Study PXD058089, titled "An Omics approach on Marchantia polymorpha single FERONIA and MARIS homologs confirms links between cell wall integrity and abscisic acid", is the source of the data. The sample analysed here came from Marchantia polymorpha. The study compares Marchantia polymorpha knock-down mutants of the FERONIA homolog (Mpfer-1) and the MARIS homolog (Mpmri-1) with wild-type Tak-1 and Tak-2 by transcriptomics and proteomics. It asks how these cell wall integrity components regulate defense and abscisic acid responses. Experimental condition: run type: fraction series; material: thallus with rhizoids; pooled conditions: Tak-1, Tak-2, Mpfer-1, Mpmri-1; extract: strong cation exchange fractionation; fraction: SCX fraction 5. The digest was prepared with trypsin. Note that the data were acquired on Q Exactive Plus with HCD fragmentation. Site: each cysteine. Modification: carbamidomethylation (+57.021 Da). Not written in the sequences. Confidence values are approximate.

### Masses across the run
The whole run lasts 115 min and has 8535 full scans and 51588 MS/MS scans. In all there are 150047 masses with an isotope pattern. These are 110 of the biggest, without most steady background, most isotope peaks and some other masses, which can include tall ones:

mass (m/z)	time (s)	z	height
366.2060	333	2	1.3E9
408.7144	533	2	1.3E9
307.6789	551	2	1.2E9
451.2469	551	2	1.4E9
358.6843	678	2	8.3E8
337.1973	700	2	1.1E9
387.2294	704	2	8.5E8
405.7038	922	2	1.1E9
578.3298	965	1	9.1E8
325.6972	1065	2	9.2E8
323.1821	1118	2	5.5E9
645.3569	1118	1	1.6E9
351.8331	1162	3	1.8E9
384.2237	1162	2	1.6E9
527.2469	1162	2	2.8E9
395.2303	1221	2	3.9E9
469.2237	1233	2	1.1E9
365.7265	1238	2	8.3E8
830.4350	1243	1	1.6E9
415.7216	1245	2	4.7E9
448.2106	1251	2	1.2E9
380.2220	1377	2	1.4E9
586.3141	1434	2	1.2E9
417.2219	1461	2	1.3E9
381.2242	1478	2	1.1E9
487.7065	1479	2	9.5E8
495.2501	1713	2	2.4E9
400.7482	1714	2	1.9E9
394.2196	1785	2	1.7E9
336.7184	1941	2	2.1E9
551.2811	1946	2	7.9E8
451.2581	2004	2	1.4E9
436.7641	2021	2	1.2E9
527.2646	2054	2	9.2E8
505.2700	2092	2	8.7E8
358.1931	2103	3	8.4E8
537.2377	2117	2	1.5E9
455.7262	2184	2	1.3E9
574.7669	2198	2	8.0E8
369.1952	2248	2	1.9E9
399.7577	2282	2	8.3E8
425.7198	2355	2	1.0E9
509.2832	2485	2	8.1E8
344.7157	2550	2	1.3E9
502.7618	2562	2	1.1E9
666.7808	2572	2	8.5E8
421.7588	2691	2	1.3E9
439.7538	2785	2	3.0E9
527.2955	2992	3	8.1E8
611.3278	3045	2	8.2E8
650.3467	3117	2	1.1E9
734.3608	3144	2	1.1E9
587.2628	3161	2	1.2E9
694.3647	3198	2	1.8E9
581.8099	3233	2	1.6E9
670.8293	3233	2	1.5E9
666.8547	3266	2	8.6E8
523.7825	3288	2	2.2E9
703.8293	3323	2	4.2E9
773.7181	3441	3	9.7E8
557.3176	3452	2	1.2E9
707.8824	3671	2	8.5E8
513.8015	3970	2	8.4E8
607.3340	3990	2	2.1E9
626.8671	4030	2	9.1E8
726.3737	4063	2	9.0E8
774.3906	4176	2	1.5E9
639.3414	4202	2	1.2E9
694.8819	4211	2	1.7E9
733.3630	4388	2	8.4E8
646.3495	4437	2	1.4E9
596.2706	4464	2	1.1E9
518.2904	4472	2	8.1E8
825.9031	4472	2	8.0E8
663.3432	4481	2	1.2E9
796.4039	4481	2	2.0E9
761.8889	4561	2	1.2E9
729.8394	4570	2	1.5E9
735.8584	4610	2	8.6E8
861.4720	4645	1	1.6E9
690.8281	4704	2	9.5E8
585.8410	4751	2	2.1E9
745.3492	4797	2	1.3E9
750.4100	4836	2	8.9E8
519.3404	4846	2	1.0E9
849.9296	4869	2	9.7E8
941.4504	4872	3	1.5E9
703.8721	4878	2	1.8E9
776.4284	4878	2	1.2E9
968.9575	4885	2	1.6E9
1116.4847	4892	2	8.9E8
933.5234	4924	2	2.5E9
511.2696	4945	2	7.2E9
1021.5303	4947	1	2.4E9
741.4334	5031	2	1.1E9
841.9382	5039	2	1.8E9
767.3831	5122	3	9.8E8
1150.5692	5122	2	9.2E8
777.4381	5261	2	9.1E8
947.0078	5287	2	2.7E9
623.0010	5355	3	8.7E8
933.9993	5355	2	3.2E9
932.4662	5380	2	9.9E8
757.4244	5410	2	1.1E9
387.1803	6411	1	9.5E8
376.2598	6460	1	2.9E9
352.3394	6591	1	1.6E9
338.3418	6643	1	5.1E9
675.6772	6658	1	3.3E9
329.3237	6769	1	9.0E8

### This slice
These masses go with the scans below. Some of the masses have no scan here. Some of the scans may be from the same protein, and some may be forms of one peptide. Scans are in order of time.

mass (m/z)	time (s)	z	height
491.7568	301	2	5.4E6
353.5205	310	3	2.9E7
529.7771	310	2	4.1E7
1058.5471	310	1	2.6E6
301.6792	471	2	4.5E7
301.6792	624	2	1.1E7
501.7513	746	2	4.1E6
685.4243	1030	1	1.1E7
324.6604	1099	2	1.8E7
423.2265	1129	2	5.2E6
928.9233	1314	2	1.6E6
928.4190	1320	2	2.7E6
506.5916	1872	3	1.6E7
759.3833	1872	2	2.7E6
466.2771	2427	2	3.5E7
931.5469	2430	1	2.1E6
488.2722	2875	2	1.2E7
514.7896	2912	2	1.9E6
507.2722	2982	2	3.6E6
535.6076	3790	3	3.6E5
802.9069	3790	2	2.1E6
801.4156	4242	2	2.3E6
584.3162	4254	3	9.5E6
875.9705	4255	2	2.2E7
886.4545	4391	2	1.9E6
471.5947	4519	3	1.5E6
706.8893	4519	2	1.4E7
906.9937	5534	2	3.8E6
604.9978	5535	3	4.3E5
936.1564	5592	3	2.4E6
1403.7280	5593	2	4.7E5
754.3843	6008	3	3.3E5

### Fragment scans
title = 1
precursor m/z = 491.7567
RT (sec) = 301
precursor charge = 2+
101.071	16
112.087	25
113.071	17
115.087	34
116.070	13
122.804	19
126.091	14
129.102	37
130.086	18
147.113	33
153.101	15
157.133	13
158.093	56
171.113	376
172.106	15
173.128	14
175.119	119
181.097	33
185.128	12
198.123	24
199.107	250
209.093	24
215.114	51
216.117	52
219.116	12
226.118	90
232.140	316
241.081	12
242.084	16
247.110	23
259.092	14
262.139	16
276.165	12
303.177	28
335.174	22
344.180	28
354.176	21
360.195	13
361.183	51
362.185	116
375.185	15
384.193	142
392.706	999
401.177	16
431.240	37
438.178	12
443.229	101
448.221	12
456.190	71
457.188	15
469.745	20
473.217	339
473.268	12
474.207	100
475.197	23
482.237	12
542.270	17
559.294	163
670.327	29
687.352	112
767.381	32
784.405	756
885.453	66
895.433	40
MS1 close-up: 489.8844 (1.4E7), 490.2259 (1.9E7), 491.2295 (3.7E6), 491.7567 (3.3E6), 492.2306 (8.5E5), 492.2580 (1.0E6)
Match: PTPQQQQR (almost certain)
Protein: CNH domain-containing protein (Mp_3g21320, A0AAF6B373)
Peaks accounted for: {"imm(Q)": 101.071, "imm(R-NH3)": 112.087, "y1-NH3": 158.093, "a2": 171.113, "y1": 175.119, "b2-H2O": 181.097, "internal PQ-CO": 198.123, "b2": 199.107, "internal PQ": 226.118, "y2": 303.177, "y5²⁺": 344.180, "internal PQQ": 354.176, "y6-NH3²⁺": 384.193, "y6²⁺": 392.706, "y3": 431.240, "y7²⁺": 443.229, "internal PQQQ": 482.237, "y4-NH3": 542.270, "y4": 559.294, "y5-NH3": 670.327, "y5": 687.352, "y6-NH3": 767.381, "y6": 784.405, "y7": 885.453}

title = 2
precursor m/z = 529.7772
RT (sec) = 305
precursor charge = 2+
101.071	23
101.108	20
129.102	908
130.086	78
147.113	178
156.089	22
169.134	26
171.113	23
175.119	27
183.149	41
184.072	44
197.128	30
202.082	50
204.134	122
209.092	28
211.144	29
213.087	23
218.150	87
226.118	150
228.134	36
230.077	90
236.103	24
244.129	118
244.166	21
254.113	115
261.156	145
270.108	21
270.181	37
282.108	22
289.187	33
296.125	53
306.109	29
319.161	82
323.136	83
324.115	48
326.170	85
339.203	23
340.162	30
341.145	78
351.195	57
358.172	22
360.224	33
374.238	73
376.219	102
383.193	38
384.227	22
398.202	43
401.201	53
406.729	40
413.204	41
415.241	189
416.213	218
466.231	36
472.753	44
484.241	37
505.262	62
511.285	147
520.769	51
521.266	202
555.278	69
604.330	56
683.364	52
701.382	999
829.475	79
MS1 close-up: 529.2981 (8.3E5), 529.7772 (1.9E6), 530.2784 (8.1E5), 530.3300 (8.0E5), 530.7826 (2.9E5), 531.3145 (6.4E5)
Match: NDKPVESAAK (almost certain)
Protein: C2H2-type domain-containing protein (AXG93_93s1050, A0A176WS62)
Peaks accounted for: {"imm(K)": 101.108, "y1-H2O": 129.102, "y1-NH3": 130.086, "y1": 147.113, "internal PV-CO": 169.134, "internal PV": 197.128, "a2": 202.082, "y2": 218.150, "b2": 230.077, "y5-H2O²⁺": 244.129, "y3": 289.187, "internal PVE": 326.170, "b3-H2O": 340.162, "b3-NH3": 341.145, "y7²⁺": 351.195, "b3": 358.172, "y4": 376.219, "y8-NH3²⁺": 406.729, "internal PVES": 413.204, "y8²⁺": 415.241, "y9²⁺": 472.753, "internal PVESA": 484.241, "y5": 505.262, "precursor-H2O²⁺": 520.769, "precursor-NH3²⁺": 521.266, "internal PVESAA": 555.278, "y6": 604.330, "y7": 701.382, "y8": 829.475}

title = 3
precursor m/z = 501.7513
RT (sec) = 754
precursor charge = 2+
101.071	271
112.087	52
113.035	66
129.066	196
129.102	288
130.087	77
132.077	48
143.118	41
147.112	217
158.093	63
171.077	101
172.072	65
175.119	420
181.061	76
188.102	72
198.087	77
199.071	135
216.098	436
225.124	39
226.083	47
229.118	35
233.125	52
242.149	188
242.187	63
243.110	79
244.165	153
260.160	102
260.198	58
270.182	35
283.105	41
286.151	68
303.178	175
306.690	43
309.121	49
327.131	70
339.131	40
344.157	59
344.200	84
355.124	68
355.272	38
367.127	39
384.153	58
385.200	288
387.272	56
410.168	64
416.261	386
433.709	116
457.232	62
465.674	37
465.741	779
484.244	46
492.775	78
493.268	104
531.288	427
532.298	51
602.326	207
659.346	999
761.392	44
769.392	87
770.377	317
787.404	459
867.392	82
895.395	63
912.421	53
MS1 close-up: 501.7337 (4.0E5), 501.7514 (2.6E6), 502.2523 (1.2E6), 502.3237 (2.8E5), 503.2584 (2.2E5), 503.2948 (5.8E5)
Match: TNQGADLQR (almost certain)
Protein: Phenylalanine ammonia-lyase (AXG93_2839s1120, A0A176VEK9)
Peaks accounted for: {"imm(Q)": 101.071, "imm(R-NH3)": 112.087, "internal GA": 129.066, "y1-NH3": 158.093, "y1": 175.119, "a2": 188.102, "b2-H2O": 198.087, "b2-NH3": 199.071, "b2": 216.098, "internal DL": 229.118, "internal LQ": 242.149, "internal NQ": 243.110, "y2-NH3": 286.151, "y2": 303.178, "b3-NH3": 327.131, "b3": 344.157, "b4-NH3": 384.153, "y7-H2O²⁺": 385.200, "y3": 416.261, "y4": 531.288, "y5": 602.326, "y6": 659.346, "y7-H2O": 769.392, "y7-NH3": 770.377, "y7": 787.404}

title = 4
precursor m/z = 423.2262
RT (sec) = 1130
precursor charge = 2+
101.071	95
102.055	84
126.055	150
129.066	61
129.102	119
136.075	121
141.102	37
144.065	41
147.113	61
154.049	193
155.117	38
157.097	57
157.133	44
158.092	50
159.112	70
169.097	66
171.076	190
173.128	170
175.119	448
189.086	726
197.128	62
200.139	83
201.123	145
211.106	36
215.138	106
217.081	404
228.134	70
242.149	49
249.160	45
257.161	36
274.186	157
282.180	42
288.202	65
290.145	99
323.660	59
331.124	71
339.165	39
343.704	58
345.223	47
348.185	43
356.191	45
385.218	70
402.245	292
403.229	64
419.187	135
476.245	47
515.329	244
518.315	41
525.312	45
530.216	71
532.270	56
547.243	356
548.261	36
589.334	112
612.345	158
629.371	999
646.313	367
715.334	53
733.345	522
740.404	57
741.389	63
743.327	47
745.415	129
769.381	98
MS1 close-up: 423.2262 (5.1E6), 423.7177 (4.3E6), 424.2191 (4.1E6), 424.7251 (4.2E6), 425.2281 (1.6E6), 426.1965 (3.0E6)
Match: SENLQVR (almost certain)
Protein: CNH domain-containing protein (Mp_3g21320, A0AAF6B373)
Peaks accounted for: {"imm(Q)": 101.071, "imm(E)": 102.055, "y1-NH3": 158.092, "y1": 175.119, "a2": 189.086, "internal NL-CO": 200.139, "b2": 217.081, "internal NL": 228.134, "internal LQ": 242.149, "y2-NH3": 257.161, "y2": 274.186, "b3": 331.124, "internal NLQ": 356.191, "y3-NH3": 385.218, "y3": 402.245, "y4": 515.329, "y5-NH3": 612.345, "y5": 629.371, "y6-H2O": 740.404, "y6-NH3": 741.389}
Probably co-isolated: LSVQEDR, charge 2, m/z 423.72; its peaks: b2 201.123, y2 290.145, y3 419.187, y4 547.243, y5 646.313, y6 733.345

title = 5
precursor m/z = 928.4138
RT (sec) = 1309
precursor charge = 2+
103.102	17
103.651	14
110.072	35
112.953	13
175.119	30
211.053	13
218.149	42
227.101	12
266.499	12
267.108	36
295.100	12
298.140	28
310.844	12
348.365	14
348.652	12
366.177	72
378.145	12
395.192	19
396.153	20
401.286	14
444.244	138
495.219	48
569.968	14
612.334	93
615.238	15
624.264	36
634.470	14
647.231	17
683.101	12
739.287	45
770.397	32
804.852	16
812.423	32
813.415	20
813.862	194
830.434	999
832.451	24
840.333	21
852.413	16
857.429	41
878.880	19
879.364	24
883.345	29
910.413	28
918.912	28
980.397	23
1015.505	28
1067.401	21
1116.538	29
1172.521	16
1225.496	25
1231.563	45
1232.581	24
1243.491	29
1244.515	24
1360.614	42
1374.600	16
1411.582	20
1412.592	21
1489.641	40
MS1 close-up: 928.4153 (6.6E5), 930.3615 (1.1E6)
Match: VEHEEDTSASGTPAPEAK with an M+1 precursor (highly likely)
Protein: C2H2-type domain-containing protein (AXG93_93s1050, A0A176WS62)
Peaks accounted for: {"imm(H)": 110.072, "y2": 218.149, "internal PE": 227.101, "internal EH": 267.108, "internal APE": 298.140, "b3": 366.177, "internal PAPE": 395.192, "internal EHE": 396.153, "y4": 444.244, "b4": 495.219, "y6": 612.334, "b5": 624.264, "b6": 739.287, "y8": 770.397, "y16-H2O²⁺": 804.852, "y16²⁺": 813.862, "b7": 840.333, "y9": 857.429, "precursor-H2O²⁺": 918.912, "b9-H2O": 980.397, "y11": 1015.505, "y12": 1116.538, "b12-H2O": 1225.496, "y13": 1231.563, "b12": 1243.491, "y14": 1360.614, "b14": 1411.582, "b14 iso1": 1412.592, "y15": 1489.641}

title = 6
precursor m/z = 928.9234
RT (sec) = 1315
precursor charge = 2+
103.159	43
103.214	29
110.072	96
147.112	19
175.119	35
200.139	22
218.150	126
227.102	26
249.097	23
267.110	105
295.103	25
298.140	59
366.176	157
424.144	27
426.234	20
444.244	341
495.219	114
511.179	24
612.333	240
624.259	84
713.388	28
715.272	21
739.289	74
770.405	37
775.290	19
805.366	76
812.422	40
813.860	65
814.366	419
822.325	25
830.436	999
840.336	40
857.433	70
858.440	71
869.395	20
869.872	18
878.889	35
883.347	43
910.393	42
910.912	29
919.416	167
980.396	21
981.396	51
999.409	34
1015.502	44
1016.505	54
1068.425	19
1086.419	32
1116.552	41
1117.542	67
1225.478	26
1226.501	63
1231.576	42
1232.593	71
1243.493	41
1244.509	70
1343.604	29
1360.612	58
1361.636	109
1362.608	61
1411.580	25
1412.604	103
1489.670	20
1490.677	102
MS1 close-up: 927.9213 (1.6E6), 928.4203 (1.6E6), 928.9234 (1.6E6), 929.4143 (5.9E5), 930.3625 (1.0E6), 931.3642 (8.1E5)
Match: VEHEEDTSASGTPAPEAK with an M+2 precursor (almost certain)
Protein: C2H2-type domain-containing protein (AXG93_93s1050, A0A176WS62)
Peaks accounted for: {"imm(H)": 110.072, "y1": 147.112, "y2-H2O": 200.139, "y2": 218.150, "internal PE": 227.102, "internal EH-H2O": 249.097, "internal EH": 267.110, "internal APE": 298.140, "b3": 366.176, "y4-H2O": 426.234, "y4": 444.244, "b4": 495.219, "internal HEED": 511.179, "y6": 612.333, "b5": 624.259, "y7": 713.388, "b6": 739.289, "y8": 770.405, "y16²⁺": 813.860, "y16²⁺ iso1": 814.366, "b7-H2O": 822.325, "b7": 840.336, "y9": 857.433, "y9 iso1": 858.440, "y17-NH3²⁺": 869.872, "precursor-NH3²⁺": 919.416, "b9-H2O": 980.396, "b9-H2O iso1": 981.396, "y11": 1015.502, "y11 iso1": 1016.505, "y12": 1116.552, "b12-H2O": 1225.478, "y13": 1231.576, "b12": 1243.493, "y14-NH3": 1343.604, "y14": 1360.612, "b14": 1411.580, "y15": 1489.670, "y15 iso1": 1490.677}

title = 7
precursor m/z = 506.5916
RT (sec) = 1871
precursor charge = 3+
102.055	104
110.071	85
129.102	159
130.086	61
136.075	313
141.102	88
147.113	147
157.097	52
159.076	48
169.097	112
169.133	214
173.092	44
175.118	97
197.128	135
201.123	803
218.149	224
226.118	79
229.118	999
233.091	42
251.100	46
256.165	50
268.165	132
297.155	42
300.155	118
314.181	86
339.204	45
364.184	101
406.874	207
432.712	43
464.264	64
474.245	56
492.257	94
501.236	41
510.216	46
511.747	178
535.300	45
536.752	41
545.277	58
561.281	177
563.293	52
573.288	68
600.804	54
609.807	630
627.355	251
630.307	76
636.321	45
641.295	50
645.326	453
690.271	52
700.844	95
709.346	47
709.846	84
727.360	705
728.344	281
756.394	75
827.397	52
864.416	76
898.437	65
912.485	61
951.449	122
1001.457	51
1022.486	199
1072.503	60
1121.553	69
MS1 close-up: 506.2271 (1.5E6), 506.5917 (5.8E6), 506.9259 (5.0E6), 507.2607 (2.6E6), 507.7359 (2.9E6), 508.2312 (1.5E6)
Match: VEAPVASHPGPEEAK (almost certain)
Protein: C2H2-type domain-containing protein (AXG93_93s1050, A0A176WS62)
Peaks accounted for: {"imm(E)": 102.055, "imm(H)": 110.071, "y1-H2O": 129.102, "y1-NH3": 130.086, "internal AP-CO": 141.102, "y1": 147.113, "internal AS": 159.076, "internal AP": 169.097, "internal PV-CO": 169.133, "internal PV": 197.128, "a2": 201.123, "y2": 218.149, "b2": 229.118, "internal APV": 268.165, "b3": 300.155, "internal APVA": 339.204, "y7²⁺": 364.184, "y12³⁺": 406.874, "y8²⁺": 432.712, "internal PVASH": 492.257, "internal PGPEE": 510.216, "y10²⁺": 511.747, "y11²⁺": 561.281, "y5": 573.288, "y12-H2O²⁺": 600.804, "y12²⁺": 609.807, "y6": 630.307, "y13-H2O²⁺": 636.321, "y13²⁺": 645.326, "y14-H2O²⁺": 700.844, "y7-H2O": 709.346, "y14²⁺": 709.846, "y7": 727.360, "y8": 864.416, "y9": 951.449, "y10": 1022.486, "y11": 1121.553}
Probably co-isolated: YDDPQAVSAEEHR, charge 3, m/z 506.23; its peaks: y1 175.118, y5 641.295, b6 690.271, y7 827.397, y8 898.437

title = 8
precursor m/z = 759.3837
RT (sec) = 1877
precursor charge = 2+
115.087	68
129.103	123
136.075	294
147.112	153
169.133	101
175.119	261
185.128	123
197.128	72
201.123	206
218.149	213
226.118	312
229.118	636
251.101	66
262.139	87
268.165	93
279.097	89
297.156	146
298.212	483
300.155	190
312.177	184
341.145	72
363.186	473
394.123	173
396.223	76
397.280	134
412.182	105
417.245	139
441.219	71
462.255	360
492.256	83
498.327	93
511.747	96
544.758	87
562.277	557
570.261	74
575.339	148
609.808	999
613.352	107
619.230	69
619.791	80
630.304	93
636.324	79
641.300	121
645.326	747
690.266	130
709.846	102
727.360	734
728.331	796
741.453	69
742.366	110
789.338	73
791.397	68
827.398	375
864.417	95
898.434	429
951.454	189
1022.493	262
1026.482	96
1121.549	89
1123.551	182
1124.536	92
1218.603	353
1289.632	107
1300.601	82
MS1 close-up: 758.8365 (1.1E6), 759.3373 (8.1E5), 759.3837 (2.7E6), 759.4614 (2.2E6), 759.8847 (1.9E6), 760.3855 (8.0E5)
Same neutral mass as scan 7, in a different charge state and at about the same time. The peaks in common include that scan's y8, y9, y10, y10²⁺, y11, y12²⁺, y13²⁺ and y14²⁺.
Match: VEAPVASHPGPEEAK (almost certain)
Protein: C2H2-type domain-containing protein (AXG93_93s1050, A0A176WS62)
Peaks accounted for: {"y1-H2O": 129.103, "y1": 147.112, "internal PV-CO": 169.133, "internal PV": 197.128, "a2": 201.123, "y2": 218.149, "b2": 229.118, "internal APV": 268.165, "b3": 300.155, "internal PVASH": 492.256, "y10²⁺": 511.747, "y12²⁺": 609.808, "y6": 630.304, "y13²⁺": 645.326, "y14²⁺": 709.846, "y7": 727.360, "b8": 791.397, "y8": 864.417, "y9": 951.454, "y10": 1022.493, "y11": 1121.549, "y12": 1218.603, "b13": 1300.601}
Probably co-isolated: YDDPQAVSAEEHR, charge 2, m/z 758.84; its peaks: y1 175.119, b2 279.097, y2 312.177, b3 394.123, y3 441.219, y4 570.261, b5 619.230, y5 641.300, b6 690.266, y6 728.331, b7 789.338, y7 827.398, y8 898.434, y10 1123.551

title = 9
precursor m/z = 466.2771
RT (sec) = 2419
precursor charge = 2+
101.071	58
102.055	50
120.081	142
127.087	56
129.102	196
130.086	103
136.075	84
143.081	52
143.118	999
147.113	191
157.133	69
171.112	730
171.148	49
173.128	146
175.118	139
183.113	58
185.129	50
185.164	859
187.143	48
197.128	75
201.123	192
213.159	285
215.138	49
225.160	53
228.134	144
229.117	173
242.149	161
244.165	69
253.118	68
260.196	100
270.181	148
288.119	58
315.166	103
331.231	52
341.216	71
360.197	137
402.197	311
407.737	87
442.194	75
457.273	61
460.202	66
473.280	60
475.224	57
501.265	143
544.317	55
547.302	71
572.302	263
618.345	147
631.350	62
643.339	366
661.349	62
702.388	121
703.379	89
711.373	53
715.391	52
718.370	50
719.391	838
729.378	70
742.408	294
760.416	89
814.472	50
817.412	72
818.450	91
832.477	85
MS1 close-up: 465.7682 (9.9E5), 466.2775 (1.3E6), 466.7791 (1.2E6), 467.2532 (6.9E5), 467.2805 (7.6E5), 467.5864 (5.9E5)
Match: VLTASEALK (almost certain)
Protein: Phenylalanine ammonia-lyase (AXG93_2839s1120, A0A176VEK9)
Peaks accounted for: {"imm(E)": 102.055, "y1-H2O": 129.102, "y1-NH3": 130.086, "y1": 147.113, "a2": 185.164, "b2": 213.159, "y2": 260.196, "internal ASE": 288.119, "y3": 331.231, "y7²⁺": 360.197, "y8-H2O²⁺": 407.737, "precursor-H2O²⁺": 457.273, "y5": 547.302, "y6": 618.345, "y7": 719.391, "y8-H2O": 814.472, "y8": 832.477}

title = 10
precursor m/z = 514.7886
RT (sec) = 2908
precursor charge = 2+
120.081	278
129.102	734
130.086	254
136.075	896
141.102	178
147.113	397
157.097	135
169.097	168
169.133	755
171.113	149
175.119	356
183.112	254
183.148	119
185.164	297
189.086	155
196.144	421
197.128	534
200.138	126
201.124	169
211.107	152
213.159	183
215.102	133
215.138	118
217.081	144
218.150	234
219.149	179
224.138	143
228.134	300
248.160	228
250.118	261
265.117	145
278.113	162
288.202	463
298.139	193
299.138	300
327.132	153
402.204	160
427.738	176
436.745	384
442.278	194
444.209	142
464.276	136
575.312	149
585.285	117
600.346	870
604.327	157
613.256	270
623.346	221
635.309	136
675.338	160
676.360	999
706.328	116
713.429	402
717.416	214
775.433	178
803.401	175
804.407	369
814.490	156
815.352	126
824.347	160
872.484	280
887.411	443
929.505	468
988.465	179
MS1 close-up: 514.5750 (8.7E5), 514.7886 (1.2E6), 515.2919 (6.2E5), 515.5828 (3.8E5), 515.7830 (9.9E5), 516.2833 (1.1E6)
Match: GVPVTATDLR (highly likely)
Protein: UDP-N-acetylglucosamine 1-carboxyvinyltransferase (AXG93_1054s1330, A0A176WMH7)
Peaks accounted for: {"a2": 129.102, "b2": 157.097, "y1": 175.119, "y2": 288.202, "y8-H2O²⁺": 427.738, "y8²⁺": 436.745, "y5": 575.312, "internal PVTATD": 585.285, "y6": 676.360, "y7": 775.433, "y8": 872.484}
Probably co-isolated: RPEDDPNLSALDAK, charge 3, m/z 514.26; its peaks: y1 147.113, y2 218.150, y6 604.327, b5 613.256, y7 717.416, b7 824.347

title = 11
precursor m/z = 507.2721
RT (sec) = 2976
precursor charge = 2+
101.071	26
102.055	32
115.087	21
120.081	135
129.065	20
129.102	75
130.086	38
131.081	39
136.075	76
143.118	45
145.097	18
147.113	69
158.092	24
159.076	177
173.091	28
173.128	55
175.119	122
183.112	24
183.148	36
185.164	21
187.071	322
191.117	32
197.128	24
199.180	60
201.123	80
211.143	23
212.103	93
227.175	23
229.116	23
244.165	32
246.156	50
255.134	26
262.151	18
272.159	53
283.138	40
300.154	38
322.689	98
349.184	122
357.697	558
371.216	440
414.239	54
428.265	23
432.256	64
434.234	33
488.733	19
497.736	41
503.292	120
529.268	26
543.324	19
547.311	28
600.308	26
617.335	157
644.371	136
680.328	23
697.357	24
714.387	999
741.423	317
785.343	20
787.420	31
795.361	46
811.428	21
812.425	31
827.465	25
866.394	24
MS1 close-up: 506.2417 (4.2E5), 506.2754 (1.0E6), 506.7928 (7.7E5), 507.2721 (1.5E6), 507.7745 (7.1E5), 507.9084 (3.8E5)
Match: DALPNAGSLR (almost certain)
Protein: Peroxidase (Mp_3g12230, A0AAF6B005)
Peaks accounted for: {"internal AG-CO": 101.071, "internal AG": 129.065, "y1-NH3": 158.092, "a2": 159.076, "internal SL-CO": 173.128, "y1": 175.119, "internal SL-H2O": 183.112, "internal LP-CO": 183.148, "b2": 187.071, "internal SL": 201.123, "internal LP": 211.143, "internal PN": 212.103, "a3": 272.159, "internal PNA": 283.138, "b3": 300.154, "y7-NH3²⁺": 349.184, "y7²⁺": 357.697, "y8²⁺": 414.239, "y4": 432.256, "y5": 503.292, "y6-NH3": 600.308, "y6": 617.335, "y7-NH3": 697.357, "y7": 714.387, "y8": 827.465}

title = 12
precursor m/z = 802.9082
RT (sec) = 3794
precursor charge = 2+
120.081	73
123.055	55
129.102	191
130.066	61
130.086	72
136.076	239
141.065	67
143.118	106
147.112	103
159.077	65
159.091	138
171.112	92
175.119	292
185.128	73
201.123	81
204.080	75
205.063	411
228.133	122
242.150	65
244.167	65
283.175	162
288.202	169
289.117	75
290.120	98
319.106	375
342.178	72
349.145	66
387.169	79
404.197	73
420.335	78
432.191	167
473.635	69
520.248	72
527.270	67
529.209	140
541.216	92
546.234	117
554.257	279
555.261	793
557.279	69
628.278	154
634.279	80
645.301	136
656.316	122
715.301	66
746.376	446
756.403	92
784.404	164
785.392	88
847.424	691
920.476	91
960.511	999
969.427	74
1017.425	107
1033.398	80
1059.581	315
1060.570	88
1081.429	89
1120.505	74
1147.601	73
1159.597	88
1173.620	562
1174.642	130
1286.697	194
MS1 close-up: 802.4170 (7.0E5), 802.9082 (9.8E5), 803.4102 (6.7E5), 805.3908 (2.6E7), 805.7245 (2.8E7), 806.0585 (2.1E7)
Match: M(+15.99)GNINVLTGSQGEIR (almost certain)
Protein: Peroxidase (Mp_3g12230, A0AAF6B005)
Peaks accounted for: {"b2-CH4SO": 141.065, "internal TG": 159.077, "y1": 175.119, "b2": 205.063, "internal NI": 228.133, "y2": 288.202, "b3": 319.106, "internal NIN": 342.178, "a4": 404.197, "b4": 432.191, "b5-NH3": 529.209, "b5": 546.234, "b6-NH3": 628.278, "b6": 645.301, "y7": 746.376, "y8": 847.424, "y9": 960.511, "y10": 1059.581, "y11": 1173.620, "y12": 1286.697}

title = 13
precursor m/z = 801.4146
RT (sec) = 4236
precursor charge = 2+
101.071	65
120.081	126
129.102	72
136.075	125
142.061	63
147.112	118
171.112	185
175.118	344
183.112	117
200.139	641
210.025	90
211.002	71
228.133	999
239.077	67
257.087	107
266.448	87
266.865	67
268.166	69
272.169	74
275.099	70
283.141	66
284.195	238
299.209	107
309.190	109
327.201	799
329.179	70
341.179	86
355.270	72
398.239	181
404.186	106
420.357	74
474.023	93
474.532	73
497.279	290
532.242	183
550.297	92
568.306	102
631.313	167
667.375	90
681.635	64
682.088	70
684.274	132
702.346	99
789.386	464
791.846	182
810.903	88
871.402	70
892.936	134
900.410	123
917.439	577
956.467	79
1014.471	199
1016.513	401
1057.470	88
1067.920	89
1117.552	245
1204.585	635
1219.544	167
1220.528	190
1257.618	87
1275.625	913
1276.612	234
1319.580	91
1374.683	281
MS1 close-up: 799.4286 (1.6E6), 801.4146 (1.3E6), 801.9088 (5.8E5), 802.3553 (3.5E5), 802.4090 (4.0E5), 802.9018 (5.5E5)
Match: NLVASTVQSAVQNDR (almost certain)
Protein: peroxidase (AXG93_2587s1540, A0A176WQQ5)
Peaks accounted for: {"imm(Q)": 101.071, "internal VA": 171.112, "y1": 175.118, "a2": 200.139, "b2": 228.133, "internal LVA": 284.195, "a3": 299.209, "b3-H2O": 309.190, "b3": 327.201, "internal TVQ": 329.179, "b4": 398.239, "y3": 404.186, "y4": 532.242, "b6-H2O": 568.306, "y5": 631.313, "b7-H2O": 667.375, "y6": 702.346, "y7": 789.386, "y8-NH3": 900.410, "y8": 917.439, "y9": 1016.513, "y10": 1117.552, "y11": 1204.585, "y12-H2O": 1257.618, "y12": 1275.625, "y13": 1374.683}

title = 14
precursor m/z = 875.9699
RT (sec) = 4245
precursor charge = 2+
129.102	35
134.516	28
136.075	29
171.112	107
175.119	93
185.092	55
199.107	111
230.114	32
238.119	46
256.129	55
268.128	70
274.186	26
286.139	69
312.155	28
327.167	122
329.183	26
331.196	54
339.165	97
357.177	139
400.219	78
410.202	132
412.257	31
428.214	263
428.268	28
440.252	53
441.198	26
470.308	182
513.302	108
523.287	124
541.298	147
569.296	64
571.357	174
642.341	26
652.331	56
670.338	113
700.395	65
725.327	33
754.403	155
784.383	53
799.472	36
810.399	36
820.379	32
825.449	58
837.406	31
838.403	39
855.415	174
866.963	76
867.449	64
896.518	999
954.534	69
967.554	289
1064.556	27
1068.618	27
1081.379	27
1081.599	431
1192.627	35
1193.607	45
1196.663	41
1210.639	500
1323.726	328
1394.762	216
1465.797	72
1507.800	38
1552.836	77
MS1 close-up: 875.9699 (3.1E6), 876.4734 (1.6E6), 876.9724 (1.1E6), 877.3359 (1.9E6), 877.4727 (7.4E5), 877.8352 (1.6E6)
Match: TPSAALENAPVETPVVR (almost certain)
Protein: C2H2-type domain-containing protein (AXG93_93s1050, A0A176WS62)
Peaks accounted for: {"a2": 171.112, "y1": 175.119, "internal PS": 185.092, "b2": 199.107, "internal SAA": 230.114, "internal PSA-H2O": 238.119, "internal PSA": 256.129, "b3-H2O": 268.128, "y2": 274.186, "b3": 286.139, "internal PSAA": 327.167, "a4": 329.183, "b4-H2O": 339.165, "b4": 357.177, "a5": 400.219, "b5-H2O": 410.202, "b5": 428.214, "y8-NH3²⁺": 440.252, "y4": 470.308, "a6": 513.302, "b6-H2O": 523.287, "b6": 541.298, "internal PSAALE": 569.296, "y5": 571.357, "a7": 642.341, "b7-H2O": 652.331, "b7": 670.338, "y6": 700.395, "b8": 784.383, "y7": 799.472, "y16²⁺": 825.449, "b9-H2O": 837.406, "b9": 855.415, "precursor-H2O²⁺": 866.963, "precursor-NH3²⁺": 867.449, "y8": 896.518, "y9": 967.554, "y10": 1081.599, "y11-H2O": 1192.627, "y11-NH3": 1193.607, "y11": 1210.639, "y12": 1323.726, "y13": 1394.762, "y14": 1465.797, "y15": 1552.836}

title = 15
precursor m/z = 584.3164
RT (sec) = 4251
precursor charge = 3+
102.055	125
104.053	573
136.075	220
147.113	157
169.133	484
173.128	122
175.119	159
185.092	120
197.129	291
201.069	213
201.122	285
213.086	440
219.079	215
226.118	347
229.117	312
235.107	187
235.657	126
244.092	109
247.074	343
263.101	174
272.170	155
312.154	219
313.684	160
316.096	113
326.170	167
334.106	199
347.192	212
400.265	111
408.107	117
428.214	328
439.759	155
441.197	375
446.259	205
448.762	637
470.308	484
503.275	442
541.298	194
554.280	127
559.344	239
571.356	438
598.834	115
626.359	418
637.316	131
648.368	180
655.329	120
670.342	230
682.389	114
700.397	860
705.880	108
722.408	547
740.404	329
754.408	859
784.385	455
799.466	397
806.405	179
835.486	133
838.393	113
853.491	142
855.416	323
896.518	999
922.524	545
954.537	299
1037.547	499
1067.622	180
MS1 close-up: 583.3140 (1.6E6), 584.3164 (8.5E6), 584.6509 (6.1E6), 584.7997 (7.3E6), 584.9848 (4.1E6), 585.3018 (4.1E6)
The same neutral mass as scan 14, in a different charge state and at about the same time. Recurring here: scan 14's b8, b9, y1, y4, y5, y6, y7 and y8.
Match: TPSAALENAPVETPVVR (almost certain)
Protein: C2H2-type domain-containing protein (AXG93_93s1050, A0A176WS62)
Peaks accounted for: {"imm(E)": 102.055, "y1": 175.119, "y4²⁺": 235.657, "internal PVE": 326.170, "b5": 428.214, "y8-H2O²⁺": 439.759, "y8²⁺": 448.762, "y4": 470.308, "b6": 541.298, "y5": 571.356, "b7": 670.342, "y6-H2O": 682.389, "y6": 700.397, "b8": 784.385, "y7": 799.466, "b9-NH3": 838.393, "b9": 855.416, "y8": 896.518}
Probably co-isolated: MDSLYLVAEK, charge 2, m/z 584.80; its peaks: y1 147.113, b2 247.074, b3 334.106, y3 347.192, y4 446.259, y5 559.344, y6 722.408, y7 835.486, y8 922.524, y9 1037.547

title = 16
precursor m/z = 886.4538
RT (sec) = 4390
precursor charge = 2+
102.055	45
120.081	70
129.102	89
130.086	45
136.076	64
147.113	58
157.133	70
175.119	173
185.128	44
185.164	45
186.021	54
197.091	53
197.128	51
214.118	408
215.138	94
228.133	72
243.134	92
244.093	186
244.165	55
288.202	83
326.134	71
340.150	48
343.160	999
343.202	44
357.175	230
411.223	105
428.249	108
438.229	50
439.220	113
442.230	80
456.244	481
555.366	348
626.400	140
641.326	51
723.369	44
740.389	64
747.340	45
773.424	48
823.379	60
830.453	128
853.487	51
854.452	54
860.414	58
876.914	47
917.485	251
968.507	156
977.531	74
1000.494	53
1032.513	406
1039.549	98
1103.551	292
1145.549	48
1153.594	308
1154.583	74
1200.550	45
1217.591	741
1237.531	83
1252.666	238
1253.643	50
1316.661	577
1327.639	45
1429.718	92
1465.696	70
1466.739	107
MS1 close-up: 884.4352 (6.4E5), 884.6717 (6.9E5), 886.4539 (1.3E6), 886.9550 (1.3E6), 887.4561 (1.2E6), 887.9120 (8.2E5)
Match: VNEIVNADSGM(+15.99)APGLLR (almost certain)
Protein: Peroxidase (Mp_3g12230, A0AAF6B005)
Peaks accounted for: {"imm(E)": 102.055, "y1": 175.119, "b2-NH3": 197.091, "b2": 214.118, "internal EI-CO": 215.138, "internal EI": 243.134, "internal NE": 244.093, "y2": 288.202, "b3-NH3": 326.134, "b3": 343.160, "internal NEI": 357.175, "a4": 428.249, "b4-H2O": 438.229, "b4-NH3": 439.220, "b4": 456.244, "y6": 626.400, "b7-NH3": 723.369, "b7": 740.389, "y8": 830.453, "y9-CH4SO": 853.487, "precursor-CH4SO²⁺": 854.452, "y9": 917.485, "y10-CH4SO": 968.507, "y10": 1032.513, "y11-CH4SO": 1039.549, "y11": 1103.551, "y12-CH4SO": 1153.594, "y12": 1217.591, "y13-CH4SO": 1252.666, "y13": 1316.661}

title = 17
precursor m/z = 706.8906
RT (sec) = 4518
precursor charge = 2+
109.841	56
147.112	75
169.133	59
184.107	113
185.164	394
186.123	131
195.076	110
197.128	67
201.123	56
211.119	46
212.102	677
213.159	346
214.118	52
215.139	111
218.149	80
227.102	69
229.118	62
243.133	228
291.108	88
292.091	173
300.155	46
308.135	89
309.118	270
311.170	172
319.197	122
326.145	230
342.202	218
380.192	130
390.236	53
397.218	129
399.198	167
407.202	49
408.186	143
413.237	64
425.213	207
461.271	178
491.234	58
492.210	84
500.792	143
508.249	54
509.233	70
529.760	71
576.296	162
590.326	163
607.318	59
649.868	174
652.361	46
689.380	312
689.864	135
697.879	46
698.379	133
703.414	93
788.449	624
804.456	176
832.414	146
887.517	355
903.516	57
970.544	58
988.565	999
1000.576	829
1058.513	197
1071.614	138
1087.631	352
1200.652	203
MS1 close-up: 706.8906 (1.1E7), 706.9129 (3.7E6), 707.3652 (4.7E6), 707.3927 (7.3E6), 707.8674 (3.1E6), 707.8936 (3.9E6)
Match: NPNVTVVLDAATAK (almost certain)
Protein: Phenylalanine ammonia-lyase (AXG93_2839s1120, A0A176VEK9)
Peaks accounted for: {"y1": 147.112, "a2": 184.107, "internal NV-CO": 186.123, "b2-NH3": 195.076, "y2-NH3": 201.123, "b2": 212.102, "internal NV": 214.118, "y2": 218.149, "internal LD": 229.118, "internal LDA": 300.155, "b3-H2O": 308.135, "b3-NH3": 309.118, "internal PNV": 311.170, "y3": 319.197, "b3": 326.145, "y4": 390.236, "a4": 397.218, "b4-H2O": 407.202, "b4-NH3": 408.186, "b4": 425.213, "y5": 461.271, "b5-H2O": 508.249, "b5-NH3": 509.233, "y6": 576.296, "b6-H2O": 607.318, "y13²⁺": 649.868, "y7": 689.380, "precursor-H2O²⁺": 697.879, "precursor-NH3²⁺": 698.379, "y8": 788.449, "y9": 887.517, "y10": 988.565, "y11": 1087.631}
Probably co-isolated: LVEAPVTIVTGASR, charge 2, m/z 706.91; its peaks: b2 213.159, b3 342.202, b4 413.237, y6 590.326, y8 804.456, y10 1000.576, y11 1071.614, y12 1200.652

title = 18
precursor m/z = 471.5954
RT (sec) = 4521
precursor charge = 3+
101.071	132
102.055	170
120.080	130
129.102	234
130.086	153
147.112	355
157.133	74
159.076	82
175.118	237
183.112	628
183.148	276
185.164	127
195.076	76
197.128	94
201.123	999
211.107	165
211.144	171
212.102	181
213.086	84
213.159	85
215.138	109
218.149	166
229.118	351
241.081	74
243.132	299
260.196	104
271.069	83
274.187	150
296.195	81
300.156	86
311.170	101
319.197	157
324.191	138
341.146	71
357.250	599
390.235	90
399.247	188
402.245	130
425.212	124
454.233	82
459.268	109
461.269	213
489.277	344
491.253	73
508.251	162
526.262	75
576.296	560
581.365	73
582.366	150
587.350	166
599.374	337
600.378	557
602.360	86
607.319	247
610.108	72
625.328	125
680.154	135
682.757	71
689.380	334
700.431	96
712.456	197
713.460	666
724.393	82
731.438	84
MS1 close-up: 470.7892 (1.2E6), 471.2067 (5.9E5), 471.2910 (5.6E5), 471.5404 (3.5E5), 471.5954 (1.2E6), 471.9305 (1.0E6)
The same neutral mass as scan 17, at another charge and at about the same time. The peaks in common include scan 17's b4, y1, y2, y3, y4, y5, y6 and y7.
Match: NPNVTVVLDAATAK (almost certain)
Protein: Phenylalanine ammonia-lyase (AXG93_2839s1120, A0A176VEK9)
Peaks accounted for: {"y1-H2O": 129.102, "y1-NH3": 130.086, "y1": 147.112, "b2-NH3": 195.076, "y2-NH3": 201.123, "b2": 212.102, "y2": 218.149, "internal LDA": 300.156, "internal PNV": 311.170, "y3": 319.197, "y4": 390.235, "b4": 425.212, "y5": 461.269, "b5-H2O": 508.251, "b5": 526.262, "y6": 576.296, "b6-H2O": 607.319, "b6": 625.328, "y7": 689.380, "b7": 724.393}

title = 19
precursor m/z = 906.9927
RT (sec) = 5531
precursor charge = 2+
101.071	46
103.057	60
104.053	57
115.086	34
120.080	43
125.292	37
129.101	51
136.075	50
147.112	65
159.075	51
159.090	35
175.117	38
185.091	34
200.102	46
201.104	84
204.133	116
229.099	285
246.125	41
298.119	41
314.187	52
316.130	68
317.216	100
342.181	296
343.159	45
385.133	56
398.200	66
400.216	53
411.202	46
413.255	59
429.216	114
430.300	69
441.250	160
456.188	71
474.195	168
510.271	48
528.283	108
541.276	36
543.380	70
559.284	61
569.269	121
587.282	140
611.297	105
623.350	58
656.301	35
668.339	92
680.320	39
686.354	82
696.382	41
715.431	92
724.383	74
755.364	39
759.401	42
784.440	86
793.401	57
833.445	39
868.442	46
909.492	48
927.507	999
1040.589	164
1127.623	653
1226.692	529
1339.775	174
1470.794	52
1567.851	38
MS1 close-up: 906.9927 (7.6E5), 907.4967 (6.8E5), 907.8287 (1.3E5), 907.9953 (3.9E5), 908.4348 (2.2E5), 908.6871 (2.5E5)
Match: SASPMIVSLPDGDLLLGK (almost certain)
Protein: CNH domain-containing protein (Mp_3g21320, A0AAF6B373)
Peaks accounted for: {"imm(M)": 104.053, "y1-H2O": 129.101, "y1": 147.112, "b2": 159.075, "internal SP": 185.091, "internal PM-CO": 201.104, "y2": 204.133, "internal PM": 229.099, "internal SPM-H2O": 298.119, "internal SPM": 316.130, "y3": 317.216, "internal PMI": 342.181, "b4": 343.159, "internal PDGD": 385.133, "internal SPMI": 429.216, "y4": 430.300, "internal PMIV": 441.250, "b5-H2O": 456.188, "b5": 474.195, "internal PMIVS": 528.283, "y5": 543.380, "a6": 559.284, "b6-H2O": 569.269, "b6": 587.282, "internal PDGDLL": 611.297, "b7-H2O": 668.339, "b7": 686.354, "y7": 715.431, "b8-H2O": 755.364, "y15²⁺": 784.440, "y9-H2O": 909.492, "y9": 927.507, "y10": 1040.589, "y11": 1127.623, "y12": 1226.692, "y13": 1339.775}

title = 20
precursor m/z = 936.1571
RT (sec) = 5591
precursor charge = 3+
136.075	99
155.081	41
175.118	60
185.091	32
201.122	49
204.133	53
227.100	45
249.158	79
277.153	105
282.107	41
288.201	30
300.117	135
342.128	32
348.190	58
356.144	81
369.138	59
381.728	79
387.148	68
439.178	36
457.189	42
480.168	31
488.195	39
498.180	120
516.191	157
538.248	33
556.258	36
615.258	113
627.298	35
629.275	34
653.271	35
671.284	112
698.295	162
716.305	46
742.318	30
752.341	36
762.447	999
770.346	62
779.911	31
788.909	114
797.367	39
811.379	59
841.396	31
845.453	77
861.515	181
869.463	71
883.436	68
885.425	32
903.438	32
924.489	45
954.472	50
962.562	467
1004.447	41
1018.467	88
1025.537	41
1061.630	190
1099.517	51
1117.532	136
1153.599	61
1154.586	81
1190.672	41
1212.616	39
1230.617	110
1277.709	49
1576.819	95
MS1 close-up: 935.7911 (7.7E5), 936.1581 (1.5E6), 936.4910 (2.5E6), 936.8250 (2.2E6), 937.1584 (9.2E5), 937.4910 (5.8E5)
Match: IYAPEETVDVLPSDSEVTVPTYILR (highly likely)
Protein: CNH domain-containing protein (Mp_3g21320, A0AAF6B373)
Peaks accounted for: {"imm(Y)": 136.075, "y1": 175.118, "internal PS": 185.091, "internal TV": 201.122, "internal PE": 227.100, "a2": 249.158, "b2": 277.153, "internal PSD-H2O": 282.107, "y2": 288.201, "internal PSD": 300.117, "b3": 348.190, "internal PEE": 356.144, "y6²⁺": 381.728, "internal PSDS": 387.148, "internal PEET": 457.189, "internal PSDSE": 516.191, "internal PEETV": 556.258, "internal PSDSEV": 615.258, "internal PEETVD": 671.284, "y6": 762.447, "y14-H2O²⁺": 779.911, "y14²⁺": 788.909, "y15²⁺": 845.453, "y7": 861.515, "b8-H2O": 885.425, "b8": 903.438, "y8": 962.562, "b9": 1018.467, "y9": 1061.630, "b10-H2O": 1099.517, "b10": 1117.532, "y10": 1190.672, "b11-H2O": 1212.616, "b11": 1230.617, "y11": 1277.709, "y14": 1576.819}

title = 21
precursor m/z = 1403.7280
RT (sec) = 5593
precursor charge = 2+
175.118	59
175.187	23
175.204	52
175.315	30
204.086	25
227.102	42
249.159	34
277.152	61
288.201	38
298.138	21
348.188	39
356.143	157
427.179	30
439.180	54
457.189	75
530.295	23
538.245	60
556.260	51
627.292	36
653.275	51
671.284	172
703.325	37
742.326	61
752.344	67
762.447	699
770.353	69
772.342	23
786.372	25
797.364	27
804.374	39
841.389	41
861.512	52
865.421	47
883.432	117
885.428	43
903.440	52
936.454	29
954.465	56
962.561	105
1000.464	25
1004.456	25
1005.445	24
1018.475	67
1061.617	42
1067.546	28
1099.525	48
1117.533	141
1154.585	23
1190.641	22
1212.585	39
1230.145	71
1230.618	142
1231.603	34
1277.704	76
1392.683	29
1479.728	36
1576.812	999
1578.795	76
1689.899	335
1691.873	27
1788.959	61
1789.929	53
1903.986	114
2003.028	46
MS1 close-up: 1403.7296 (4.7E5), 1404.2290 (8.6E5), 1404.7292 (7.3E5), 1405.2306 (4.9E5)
Same neutral mass as scan 20, at another charge and at about the same time. Recurring here: scan 20's y1, y2, y6, y7, y8, y9, y11 and y14.
Match: IYAPEETVDVLPSDSEVTVPTYILR (almost certain)
Protein: CNH domain-containing protein (Mp_3g21320, A0AAF6B373)
Peaks accounted for: {"y1": 175.118, "internal PE": 227.102, "a2": 249.159, "b2": 277.152, "y2": 288.201, "internal APE": 298.138, "b3": 348.188, "internal PEE": 356.143, "internal APEE": 427.179, "internal PEET": 457.189, "internal PEETV": 556.260, "internal PEETVD": 671.284, "b6": 703.325, "y6": 762.447, "b7": 804.374, "y7": 861.512, "b8-H2O": 885.428, "b8": 903.440, "y8": 962.561, "b9-H2O": 1000.464, "b9": 1018.475, "y9": 1061.617, "b10-H2O": 1099.525, "b10": 1117.533, "b11": 1230.618, "y11": 1277.704, "y14": 1576.812, "y15": 1689.899, "y16": 1788.959, "y17": 1903.986}

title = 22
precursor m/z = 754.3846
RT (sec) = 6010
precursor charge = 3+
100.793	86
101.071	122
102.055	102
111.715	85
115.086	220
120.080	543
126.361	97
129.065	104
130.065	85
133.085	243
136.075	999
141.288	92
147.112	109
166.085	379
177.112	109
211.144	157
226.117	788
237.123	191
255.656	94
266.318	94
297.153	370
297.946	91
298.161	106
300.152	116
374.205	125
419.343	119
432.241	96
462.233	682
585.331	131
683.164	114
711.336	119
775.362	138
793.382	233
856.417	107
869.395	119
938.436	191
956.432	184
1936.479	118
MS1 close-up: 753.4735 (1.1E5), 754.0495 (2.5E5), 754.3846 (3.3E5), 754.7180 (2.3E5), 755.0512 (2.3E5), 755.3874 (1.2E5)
Match: no reliable match

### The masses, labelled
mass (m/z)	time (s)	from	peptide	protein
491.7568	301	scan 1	PTPQQQQR	CNH domain-containing protein (A0AAF6B373)
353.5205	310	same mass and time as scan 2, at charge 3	NDKPVESAAK	C2H2-type domain-containing protein (A0A176WS62)
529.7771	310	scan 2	NDKPVESAAK	C2H2-type domain-containing protein (A0A176WS62)
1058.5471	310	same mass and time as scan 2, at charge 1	NDKPVESAAK	C2H2-type domain-containing protein (A0A176WS62)
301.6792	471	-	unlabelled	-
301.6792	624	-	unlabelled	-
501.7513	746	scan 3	TNQGADLQR	Phenylalanine ammonia-lyase (A0A176VEK9)
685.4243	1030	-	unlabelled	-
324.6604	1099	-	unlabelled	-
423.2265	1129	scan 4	SENLQVR	CNH domain-containing protein (A0AAF6B373)
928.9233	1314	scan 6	VEHEEDTSASGTPAPEAK with an M+2 precursor	C2H2-type domain-containing protein (A0A176WS62)
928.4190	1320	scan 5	VEHEEDTSASGTPAPEAK with an M+1 precursor	C2H2-type domain-containing protein (A0A176WS62)
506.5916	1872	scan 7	VEAPVASHPGPEEAK	C2H2-type domain-containing protein (A0A176WS62)
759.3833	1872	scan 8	VEAPVASHPGPEEAK	C2H2-type domain-containing protein (A0A176WS62)
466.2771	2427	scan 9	VLTASEALK	Phenylalanine ammonia-lyase (A0A176VEK9)
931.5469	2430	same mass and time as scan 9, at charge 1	VLTASEALK	Phenylalanine ammonia-lyase (A0A176VEK9)
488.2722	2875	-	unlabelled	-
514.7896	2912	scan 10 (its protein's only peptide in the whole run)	GVPVTATDLR	UDP-N-acetylglucosamine 1-carboxyvinyltransferase (A0A176WMH7) (rests on one peptide)
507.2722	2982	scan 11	DALPNAGSLR	Peroxidase (A0AAF6B005)
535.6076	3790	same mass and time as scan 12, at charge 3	M(+15.99)GNINVLTGSQGEIR	Peroxidase (A0AAF6B005)
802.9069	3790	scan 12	M(+15.99)GNINVLTGSQGEIR	Peroxidase (A0AAF6B005)
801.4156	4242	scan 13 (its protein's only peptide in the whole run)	NLVASTVQSAVQNDR	peroxidase (A0A176WQQ5) (rests on one peptide)
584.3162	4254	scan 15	TPSAALENAPVETPVVR	C2H2-type domain-containing protein (A0A176WS62)
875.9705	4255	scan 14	TPSAALENAPVETPVVR	C2H2-type domain-containing protein (A0A176WS62)
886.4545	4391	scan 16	VNEIVNADSGM(+15.99)APGLLR	Peroxidase (A0AAF6B005)
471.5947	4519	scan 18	NPNVTVVLDAATAK	Phenylalanine ammonia-lyase (A0A176VEK9)
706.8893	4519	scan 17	NPNVTVVLDAATAK	Phenylalanine ammonia-lyase (A0A176VEK9)
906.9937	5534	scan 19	SASPMIVSLPDGDLLLGK	CNH domain-containing protein (A0AAF6B373)
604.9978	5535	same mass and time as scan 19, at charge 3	SASPMIVSLPDGDLLLGK	CNH domain-containing protein (A0AAF6B373)
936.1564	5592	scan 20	IYAPEETVDVLPSDSEVTVPTYILR	CNH domain-containing protein (A0AAF6B373)
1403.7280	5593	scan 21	IYAPEETVDVLPSDSEVTVPTYILR	CNH domain-containing protein (A0AAF6B373)
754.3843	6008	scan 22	unlabelled	-

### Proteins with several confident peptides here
- Scans 1, 4, 19, 20 and 21: 4 peptides of CNH domain-containing protein (Mp_3g21320, A0AAF6B373). These scans cover residues 40-64, 194-211, 835-842 and 952-958 of its 1018 residues.
- Scans 2, 5, 6, 7, 8, 14 and 15: 4 peptides of C2H2-type domain-containing protein (AXG93_93s1050, A0A176WS62). These scans cover residues 921-948, 1078-1092 and 1181-1197 of its 1338 residues.
- Scans 3, 9, 17 and 18: 3 peptides of Phenylalanine ammonia-lyase (AXG93_2839s1120, A0A176VEK9). These scans cover residues 90-103, 138-146 and 244-252 of its 513 residues.
- Scans 11, 12 and 16: 3 peptides of Peroxidase (Mp_3g12230, A0AAF6B005). These scans cover residues 47-63, 90-99 and 304-318 of its 328 residues.